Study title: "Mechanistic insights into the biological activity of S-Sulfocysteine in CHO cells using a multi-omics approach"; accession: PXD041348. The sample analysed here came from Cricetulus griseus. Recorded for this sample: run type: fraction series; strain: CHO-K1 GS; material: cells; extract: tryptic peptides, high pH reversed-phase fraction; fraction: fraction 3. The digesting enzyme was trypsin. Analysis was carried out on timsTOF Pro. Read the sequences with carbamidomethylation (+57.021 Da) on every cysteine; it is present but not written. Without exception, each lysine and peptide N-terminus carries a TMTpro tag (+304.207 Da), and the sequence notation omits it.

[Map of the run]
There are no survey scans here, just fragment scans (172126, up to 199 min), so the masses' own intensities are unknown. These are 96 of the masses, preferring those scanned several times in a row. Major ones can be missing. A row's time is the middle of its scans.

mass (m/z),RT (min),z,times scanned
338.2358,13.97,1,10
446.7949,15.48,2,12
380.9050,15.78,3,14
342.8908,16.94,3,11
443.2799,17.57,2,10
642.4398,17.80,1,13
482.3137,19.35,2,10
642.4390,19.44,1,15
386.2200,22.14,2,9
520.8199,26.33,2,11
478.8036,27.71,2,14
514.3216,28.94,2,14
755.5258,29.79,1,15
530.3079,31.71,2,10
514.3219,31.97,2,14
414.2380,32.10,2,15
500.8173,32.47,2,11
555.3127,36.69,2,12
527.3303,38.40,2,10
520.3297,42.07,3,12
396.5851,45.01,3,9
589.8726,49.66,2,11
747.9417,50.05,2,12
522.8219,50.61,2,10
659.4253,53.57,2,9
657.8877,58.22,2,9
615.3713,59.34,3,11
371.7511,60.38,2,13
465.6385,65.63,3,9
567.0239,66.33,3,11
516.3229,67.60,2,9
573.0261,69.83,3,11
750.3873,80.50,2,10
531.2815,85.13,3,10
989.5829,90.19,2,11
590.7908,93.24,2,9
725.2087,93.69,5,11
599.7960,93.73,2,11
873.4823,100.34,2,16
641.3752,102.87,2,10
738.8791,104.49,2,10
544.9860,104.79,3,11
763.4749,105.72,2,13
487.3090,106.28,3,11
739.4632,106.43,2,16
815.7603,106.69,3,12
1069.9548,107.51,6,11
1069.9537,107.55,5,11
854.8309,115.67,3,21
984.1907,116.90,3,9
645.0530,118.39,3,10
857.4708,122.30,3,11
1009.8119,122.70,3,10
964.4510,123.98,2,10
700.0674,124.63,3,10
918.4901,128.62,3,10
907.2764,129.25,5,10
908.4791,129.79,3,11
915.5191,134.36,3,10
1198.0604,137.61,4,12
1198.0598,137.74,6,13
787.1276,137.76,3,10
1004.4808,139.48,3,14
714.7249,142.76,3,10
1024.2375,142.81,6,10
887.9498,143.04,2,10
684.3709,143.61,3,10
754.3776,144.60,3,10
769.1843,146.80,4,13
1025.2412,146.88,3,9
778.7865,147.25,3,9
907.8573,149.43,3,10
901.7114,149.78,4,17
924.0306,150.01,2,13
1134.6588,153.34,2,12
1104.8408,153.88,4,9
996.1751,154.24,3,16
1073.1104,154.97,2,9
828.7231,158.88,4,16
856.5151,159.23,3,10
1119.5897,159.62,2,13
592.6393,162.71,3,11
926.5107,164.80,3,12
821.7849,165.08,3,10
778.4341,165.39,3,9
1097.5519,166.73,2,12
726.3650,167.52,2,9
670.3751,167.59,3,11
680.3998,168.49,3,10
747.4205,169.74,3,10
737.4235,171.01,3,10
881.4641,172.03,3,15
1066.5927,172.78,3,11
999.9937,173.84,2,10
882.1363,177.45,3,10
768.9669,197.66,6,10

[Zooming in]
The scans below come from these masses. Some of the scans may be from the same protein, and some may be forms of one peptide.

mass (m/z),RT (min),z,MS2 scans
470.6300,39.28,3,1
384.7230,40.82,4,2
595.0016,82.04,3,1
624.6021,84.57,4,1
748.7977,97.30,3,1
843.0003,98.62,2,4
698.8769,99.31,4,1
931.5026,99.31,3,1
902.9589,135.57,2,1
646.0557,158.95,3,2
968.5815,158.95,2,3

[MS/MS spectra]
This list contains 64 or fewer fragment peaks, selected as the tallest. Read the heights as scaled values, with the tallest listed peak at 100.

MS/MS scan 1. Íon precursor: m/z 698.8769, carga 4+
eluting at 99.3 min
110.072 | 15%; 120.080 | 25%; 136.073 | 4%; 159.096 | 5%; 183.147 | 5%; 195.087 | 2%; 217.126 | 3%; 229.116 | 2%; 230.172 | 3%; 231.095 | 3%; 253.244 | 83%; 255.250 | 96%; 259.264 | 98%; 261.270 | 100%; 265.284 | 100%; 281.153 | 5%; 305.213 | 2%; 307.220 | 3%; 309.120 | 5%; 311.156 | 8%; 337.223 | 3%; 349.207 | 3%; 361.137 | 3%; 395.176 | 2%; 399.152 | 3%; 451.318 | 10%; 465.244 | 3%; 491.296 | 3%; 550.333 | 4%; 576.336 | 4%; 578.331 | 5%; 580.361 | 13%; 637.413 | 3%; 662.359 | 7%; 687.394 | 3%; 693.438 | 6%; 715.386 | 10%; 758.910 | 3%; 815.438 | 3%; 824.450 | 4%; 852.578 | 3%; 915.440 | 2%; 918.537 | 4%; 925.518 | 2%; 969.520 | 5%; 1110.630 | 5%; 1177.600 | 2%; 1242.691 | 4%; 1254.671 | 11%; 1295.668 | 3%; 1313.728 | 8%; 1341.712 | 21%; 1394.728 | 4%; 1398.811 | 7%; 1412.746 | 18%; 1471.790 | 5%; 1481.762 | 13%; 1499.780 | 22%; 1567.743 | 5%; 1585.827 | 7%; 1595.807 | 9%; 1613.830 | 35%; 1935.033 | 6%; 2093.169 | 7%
Putative IDs:
- KDEESGSASNPFQNLEK [confident, 99%]
Protein: a variant or close relative of Coatomer subunit gamma (Copg2, A0A9J7F3U9)
Labelled peaks:
451.32 y1
580.36 y2
693.44 y3
491.30 b3++
1110.63 b4
1254.67 b6
1341.71 b7
1412.75 b8
1499.78 b9
1613.83 b10
662.36 b7-H2O++
1394.73 b8-H2O
1481.76 b9-H2O
1471.79 a9
1585.83 a10
361.14 int(ESGS)
120.08 imm(F)
305.21 tag ion

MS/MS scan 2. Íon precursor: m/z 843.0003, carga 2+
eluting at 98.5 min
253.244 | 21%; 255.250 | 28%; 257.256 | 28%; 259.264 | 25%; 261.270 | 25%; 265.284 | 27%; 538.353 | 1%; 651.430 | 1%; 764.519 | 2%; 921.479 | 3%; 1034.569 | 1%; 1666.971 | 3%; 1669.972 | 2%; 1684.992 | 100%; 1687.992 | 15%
Putative IDs:
- AVETTDIISK [probable, 90%]
Protein: Serine/threonine-protein phosphatase PGAM5, mitochondrial (I79_008141, G3HCD3)
Labelled peaks:
538.35 y2
651.43 y3
764.52 y4
921.48 b6
1034.57 b7
1684.99 precursor

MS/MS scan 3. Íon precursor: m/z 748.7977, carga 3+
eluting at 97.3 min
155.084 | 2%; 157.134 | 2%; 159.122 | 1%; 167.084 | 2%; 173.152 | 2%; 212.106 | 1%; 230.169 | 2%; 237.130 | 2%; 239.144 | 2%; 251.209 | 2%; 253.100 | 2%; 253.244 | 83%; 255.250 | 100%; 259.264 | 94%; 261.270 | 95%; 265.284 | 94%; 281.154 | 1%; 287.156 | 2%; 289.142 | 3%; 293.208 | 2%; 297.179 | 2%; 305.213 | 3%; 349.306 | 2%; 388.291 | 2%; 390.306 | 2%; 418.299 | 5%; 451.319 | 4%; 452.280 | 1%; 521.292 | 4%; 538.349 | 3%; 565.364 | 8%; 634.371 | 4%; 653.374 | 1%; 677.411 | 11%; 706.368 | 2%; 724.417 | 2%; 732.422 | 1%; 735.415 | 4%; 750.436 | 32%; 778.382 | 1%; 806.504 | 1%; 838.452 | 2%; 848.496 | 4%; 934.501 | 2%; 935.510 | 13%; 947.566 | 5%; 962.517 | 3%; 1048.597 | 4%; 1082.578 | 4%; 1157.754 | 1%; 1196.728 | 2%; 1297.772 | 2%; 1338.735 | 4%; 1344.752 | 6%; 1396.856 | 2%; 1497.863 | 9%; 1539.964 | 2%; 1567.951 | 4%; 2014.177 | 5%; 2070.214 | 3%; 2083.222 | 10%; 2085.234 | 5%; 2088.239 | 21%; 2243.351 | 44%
Putative IDs:
- SEITLVTSKPEK [probable, 90%]
Protein: Coatomer subunit gamma (Copg2, A0A9J7F3U9)
Labelled peaks:
451.32 y1
677.41 y3
1196.73 y5
1297.77 y6
1396.86 y7
521.29 b2
634.37 b3
735.42 b4
848.50 b5
947.57 b6
1048.60 b7
1567.95 b9
305.21 tag ion

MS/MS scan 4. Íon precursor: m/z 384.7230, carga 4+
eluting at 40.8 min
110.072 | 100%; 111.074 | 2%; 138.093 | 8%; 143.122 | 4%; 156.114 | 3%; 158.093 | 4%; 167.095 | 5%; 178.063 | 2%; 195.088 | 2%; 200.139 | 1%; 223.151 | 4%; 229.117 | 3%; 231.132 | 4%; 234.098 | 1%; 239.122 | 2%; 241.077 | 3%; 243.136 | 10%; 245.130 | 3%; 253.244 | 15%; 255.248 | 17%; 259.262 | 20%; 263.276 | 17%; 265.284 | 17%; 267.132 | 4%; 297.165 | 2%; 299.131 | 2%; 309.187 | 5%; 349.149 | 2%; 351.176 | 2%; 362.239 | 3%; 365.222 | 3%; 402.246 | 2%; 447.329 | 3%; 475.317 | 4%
Putative IDs:
- GLHQVTGHGGLR [probable, 90%]
Protein: NADH dehydrogenase [ubiquinone] 1 alpha subcomplex subunit 12 (Ndufa12, A0A8C2N3G4)
Labelled peaks:
402.25 y4
362.24 b1
475.32 b2
158.09 y1-NH3
447.33 a2
195.09 int(GH)
110.07 imm(H)
111.07 imm(H) iso1

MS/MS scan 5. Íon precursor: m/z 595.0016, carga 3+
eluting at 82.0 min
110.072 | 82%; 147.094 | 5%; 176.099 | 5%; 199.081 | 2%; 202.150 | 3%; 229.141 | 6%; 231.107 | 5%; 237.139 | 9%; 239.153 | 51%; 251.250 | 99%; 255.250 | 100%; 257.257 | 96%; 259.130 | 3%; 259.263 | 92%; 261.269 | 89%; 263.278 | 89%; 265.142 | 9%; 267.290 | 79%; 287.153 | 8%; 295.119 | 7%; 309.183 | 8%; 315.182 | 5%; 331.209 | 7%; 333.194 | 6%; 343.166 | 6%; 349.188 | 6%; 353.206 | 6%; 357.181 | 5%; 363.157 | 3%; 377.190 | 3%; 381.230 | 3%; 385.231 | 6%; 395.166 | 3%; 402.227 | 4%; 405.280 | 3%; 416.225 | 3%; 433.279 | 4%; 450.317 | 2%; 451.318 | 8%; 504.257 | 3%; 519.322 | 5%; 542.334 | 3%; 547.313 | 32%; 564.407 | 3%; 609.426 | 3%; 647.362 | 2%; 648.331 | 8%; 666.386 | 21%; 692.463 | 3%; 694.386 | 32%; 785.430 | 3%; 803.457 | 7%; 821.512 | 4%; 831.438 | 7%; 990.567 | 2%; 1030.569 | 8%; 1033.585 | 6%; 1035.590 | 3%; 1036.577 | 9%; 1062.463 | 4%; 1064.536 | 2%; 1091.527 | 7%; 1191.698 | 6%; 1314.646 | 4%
Putative IDs:
- QNFHMEQLK [confident, 99%]
Protein: SWI/SNF complex subunit SMARCC1 (I79_011288, G3HKQ9)
Labelled peaks:
451.32 y1
564.41 y2
692.46 y3
821.51 y4
433.28 b1
547.31 b2
694.39 b3
831.44 b4
416.23 b4++
1091.53 b6
1314.65 b8-H2O
405.28 a1
519.32 a2
666.39 a3
110.07 imm(H)

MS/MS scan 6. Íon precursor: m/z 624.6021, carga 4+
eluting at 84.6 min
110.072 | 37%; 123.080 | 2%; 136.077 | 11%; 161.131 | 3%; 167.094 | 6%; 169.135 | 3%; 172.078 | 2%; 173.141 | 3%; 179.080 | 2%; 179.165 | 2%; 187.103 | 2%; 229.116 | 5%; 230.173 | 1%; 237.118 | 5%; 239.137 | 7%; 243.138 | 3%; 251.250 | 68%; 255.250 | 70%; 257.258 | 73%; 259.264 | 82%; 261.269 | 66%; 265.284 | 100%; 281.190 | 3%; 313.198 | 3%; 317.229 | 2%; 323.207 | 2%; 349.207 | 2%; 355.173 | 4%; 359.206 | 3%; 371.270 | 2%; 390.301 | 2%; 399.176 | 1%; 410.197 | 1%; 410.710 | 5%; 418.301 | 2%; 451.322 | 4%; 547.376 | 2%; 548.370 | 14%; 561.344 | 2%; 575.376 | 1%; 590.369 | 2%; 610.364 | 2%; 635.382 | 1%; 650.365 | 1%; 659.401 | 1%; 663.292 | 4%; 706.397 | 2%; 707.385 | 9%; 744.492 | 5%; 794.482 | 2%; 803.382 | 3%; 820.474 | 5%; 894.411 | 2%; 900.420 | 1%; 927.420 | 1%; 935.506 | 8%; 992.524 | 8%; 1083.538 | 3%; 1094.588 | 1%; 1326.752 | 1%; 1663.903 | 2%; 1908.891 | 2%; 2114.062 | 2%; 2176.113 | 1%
Putative IDs: unassigned
Seems to contain ions of: ISSDLDGHPVPK/3 at m/z 625.03, with y1 451.32, y2 548.37, b4 707.39, y4 744.49, b5 820.47, b6 935.51, b7 992.52

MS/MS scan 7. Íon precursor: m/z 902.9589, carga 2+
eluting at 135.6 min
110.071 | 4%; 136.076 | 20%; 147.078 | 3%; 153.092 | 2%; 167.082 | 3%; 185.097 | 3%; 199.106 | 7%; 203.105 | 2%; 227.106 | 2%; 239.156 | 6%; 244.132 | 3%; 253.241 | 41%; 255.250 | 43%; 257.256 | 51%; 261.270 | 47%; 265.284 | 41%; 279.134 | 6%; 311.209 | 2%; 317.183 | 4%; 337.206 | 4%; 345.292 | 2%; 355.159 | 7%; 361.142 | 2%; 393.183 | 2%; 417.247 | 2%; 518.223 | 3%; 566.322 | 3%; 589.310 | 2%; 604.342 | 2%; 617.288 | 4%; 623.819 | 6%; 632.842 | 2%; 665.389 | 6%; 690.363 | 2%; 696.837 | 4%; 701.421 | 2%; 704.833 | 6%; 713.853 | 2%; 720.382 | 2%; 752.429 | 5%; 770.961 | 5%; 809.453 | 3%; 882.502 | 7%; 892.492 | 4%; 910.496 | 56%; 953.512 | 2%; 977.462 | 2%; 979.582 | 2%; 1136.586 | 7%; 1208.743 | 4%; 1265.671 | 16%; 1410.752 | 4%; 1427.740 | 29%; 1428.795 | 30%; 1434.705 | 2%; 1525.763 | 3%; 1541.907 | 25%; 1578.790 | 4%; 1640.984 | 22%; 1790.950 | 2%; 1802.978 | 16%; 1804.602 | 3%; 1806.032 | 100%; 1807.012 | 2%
Putative IDs:
- FNVSGTPEQYVPY [confident, 99%]
Protein: NADH dehydrogenase [ubiquinone] 1 alpha subcomplex subunit 12 (Ndufa12, A0A8C2N3G4)
Labelled peaks:
279.13 y2
566.32 b2
665.39 b3
752.43 b4
809.45 b5
910.50 b6
1136.59 b8
1427.74 b10
892.49 b6-H2O
882.50 a6
136.08 imm(Y)

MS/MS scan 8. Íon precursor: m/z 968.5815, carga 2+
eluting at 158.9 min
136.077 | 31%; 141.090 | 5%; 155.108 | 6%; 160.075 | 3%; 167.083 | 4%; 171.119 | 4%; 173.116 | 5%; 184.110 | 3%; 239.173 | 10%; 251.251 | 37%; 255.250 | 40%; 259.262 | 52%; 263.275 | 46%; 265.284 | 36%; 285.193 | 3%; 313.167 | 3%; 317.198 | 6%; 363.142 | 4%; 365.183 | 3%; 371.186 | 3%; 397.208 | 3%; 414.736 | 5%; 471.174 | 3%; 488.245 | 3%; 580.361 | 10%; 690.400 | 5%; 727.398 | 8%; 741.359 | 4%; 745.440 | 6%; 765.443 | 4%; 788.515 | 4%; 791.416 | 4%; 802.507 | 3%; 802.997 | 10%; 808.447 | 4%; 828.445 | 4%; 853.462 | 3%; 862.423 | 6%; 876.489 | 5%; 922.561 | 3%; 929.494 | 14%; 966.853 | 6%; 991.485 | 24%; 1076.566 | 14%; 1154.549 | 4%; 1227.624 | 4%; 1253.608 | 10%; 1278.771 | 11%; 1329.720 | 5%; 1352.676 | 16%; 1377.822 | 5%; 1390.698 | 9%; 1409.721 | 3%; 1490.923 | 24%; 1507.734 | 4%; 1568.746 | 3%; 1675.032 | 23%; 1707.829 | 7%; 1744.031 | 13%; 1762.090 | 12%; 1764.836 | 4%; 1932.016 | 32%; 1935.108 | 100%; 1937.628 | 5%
Putative IDs:
- EKTPVDVILASVG [probable, 90%]
Protein: Coatomer subunit gamma (Copg2, A0A9J7F3U9)
Labelled peaks:
1278.77 b6
1377.82 b7
1490.92 b8
802.51 b9++
1675.03 b10
1762.09 b11
1744.03 b11-H2O
922.56 b12-NH3++

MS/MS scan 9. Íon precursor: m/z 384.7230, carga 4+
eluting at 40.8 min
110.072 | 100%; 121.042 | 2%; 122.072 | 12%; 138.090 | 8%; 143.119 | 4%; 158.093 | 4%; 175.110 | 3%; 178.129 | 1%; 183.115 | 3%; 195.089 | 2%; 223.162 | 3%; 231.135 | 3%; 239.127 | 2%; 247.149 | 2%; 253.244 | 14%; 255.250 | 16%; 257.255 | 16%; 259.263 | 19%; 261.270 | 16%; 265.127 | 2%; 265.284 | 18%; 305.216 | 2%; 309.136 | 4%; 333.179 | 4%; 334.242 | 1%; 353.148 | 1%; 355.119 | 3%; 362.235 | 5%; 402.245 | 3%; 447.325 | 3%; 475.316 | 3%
The same precursor as scan 4 and at about the same time. Recurring here: that scan's b1, b2 and y4.
Putative IDs:
- GLHQVTGHGGLR [probable, 90%]
Protein: NADH dehydrogenase [ubiquinone] 1 alpha subcomplex subunit 12 (Ndufa12, A0A8C2N3G4)
Labelled peaks:
402.25 y4
362.24 b1
475.32 b2
158.09 y1-NH3
334.24 a1
447.33 a2
195.09 int(GH)
110.07 imm(H)
305.22 tag ion

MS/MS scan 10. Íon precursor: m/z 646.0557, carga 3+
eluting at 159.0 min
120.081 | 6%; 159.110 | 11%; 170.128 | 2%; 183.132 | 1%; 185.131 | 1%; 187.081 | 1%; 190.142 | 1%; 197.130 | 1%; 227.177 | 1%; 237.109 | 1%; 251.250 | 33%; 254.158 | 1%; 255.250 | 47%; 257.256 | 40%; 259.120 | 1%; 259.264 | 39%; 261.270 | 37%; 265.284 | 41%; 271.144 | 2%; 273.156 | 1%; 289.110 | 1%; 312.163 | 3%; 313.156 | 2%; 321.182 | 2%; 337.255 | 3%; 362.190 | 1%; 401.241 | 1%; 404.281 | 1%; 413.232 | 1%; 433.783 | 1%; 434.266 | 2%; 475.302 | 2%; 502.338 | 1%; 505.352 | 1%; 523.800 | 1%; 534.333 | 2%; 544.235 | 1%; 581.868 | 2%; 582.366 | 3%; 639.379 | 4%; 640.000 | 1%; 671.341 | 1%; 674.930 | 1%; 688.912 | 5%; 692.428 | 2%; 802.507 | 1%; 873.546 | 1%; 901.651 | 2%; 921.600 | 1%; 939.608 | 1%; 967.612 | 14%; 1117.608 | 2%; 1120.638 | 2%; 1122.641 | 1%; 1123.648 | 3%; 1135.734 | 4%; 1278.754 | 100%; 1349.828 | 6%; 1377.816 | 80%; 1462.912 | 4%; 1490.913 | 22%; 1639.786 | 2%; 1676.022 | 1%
Same neutral mass as scan 8, in a different charge state and at about the same time. Recurring here: that scan's b6, b7, b8 and b9++.
Putative IDs:
- EKTPVDVILASVG [probable, 95%]
Protein: Coatomer subunit gamma (Copg2, A0A9J7F3U9)
Labelled peaks:
433.78 b2++
967.61 b3
582.37 b5++
1278.75 b6
1377.82 b7
1490.91 b8
802.51 b9++
475.30 b3-H2O++
939.61 a3
1349.83 a7
1462.91 a8

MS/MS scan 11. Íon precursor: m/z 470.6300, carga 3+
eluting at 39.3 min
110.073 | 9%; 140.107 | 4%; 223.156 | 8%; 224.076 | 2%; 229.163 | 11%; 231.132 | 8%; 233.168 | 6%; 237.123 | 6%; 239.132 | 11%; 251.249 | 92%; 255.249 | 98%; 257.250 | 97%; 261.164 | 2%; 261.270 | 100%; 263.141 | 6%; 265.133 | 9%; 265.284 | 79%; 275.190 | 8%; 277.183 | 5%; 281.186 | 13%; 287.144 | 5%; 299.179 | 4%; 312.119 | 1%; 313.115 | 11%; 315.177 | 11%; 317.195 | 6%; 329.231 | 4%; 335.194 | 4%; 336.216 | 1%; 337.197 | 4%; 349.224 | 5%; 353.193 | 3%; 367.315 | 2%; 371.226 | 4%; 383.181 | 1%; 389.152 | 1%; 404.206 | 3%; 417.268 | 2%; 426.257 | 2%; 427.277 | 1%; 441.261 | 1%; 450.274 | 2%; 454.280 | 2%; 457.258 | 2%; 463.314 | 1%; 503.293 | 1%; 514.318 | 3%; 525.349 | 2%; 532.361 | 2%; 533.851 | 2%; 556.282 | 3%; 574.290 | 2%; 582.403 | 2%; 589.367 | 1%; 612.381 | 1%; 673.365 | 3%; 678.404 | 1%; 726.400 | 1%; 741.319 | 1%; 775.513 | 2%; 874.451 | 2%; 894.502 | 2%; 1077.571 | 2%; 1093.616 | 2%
Putative IDs:
- KVQEAAR [possible, 40%]
Protein: SWI/SNF complex subunit SMARCC1 (I79_011288, G3HKQ9), if the peptide is right
Labelled peaks:
317.20 y3
574.29 y5
673.37 y6
556.28 y5-H2O

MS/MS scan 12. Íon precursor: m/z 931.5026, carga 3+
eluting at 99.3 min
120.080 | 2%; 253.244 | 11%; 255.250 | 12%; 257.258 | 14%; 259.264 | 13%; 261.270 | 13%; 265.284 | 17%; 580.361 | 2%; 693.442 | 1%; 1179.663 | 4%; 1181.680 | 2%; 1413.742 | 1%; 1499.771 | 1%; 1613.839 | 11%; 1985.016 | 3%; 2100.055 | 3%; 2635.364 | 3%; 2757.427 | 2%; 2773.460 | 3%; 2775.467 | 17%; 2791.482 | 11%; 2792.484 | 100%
The same neutral mass as scan 1, in a different charge state and at about the same time. Shared peaks include that scan's b9, b10, y2 and y3.
Putative IDs:
- KDEESGSASNPFQNLEK [probable, 90%]
Protein: a variant or close relative of Coatomer subunit gamma (Copg2, A0A9J7F3U9)
Labelled peaks:
580.36 y2
693.44 y3
1179.66 y7
1499.77 b9
1613.84 b10
2100.06 b14
2792.48 precursor
120.08 imm(F)

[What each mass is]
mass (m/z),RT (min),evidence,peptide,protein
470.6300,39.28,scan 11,KVQEAAR (only a guess),"SWI/SNF complex subunit SMARCC1 (G3HKQ9), if the peptide is right"
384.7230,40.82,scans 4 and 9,GLHQVTGHGGLR,Ndufa12
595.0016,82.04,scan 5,QNFHMEQLK,SWI/SNF complex subunit SMARCC1 (G3HKQ9)
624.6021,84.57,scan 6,unassigned,-
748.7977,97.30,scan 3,SEITLVTSKPEK,Copg2
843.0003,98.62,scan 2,AVETTDIISK,"Serine/threonine-protein phosphatase PGAM5, mitochondrial (G3HCD3)"
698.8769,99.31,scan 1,KDEESGSASNPFQNLEK,a variant or close relative of Copg2
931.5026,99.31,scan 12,KDEESGSASNPFQNLEK,a variant or close relative of Copg2
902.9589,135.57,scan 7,FNVSGTPEQYVPY,Ndufa12
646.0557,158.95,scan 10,EKTPVDVILASVG,Copg2
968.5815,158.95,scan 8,EKTPVDVILASVG,Copg2

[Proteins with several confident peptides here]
- Scans 1, 3, 8, 10 and 12: 3 peptides of Coatomer subunit gamma (Copg2, A0A9J7F3U9) or of its close relatives.
- Scans 4, 7 and 9: 2 peptides of NADH dehydrogenase [ubiquinone] 1 alpha subcomplex subunit 12 (Ndufa12, A0A8C2N3G4). These scans cover residues 14-25 and 119-131 of its 149 residues.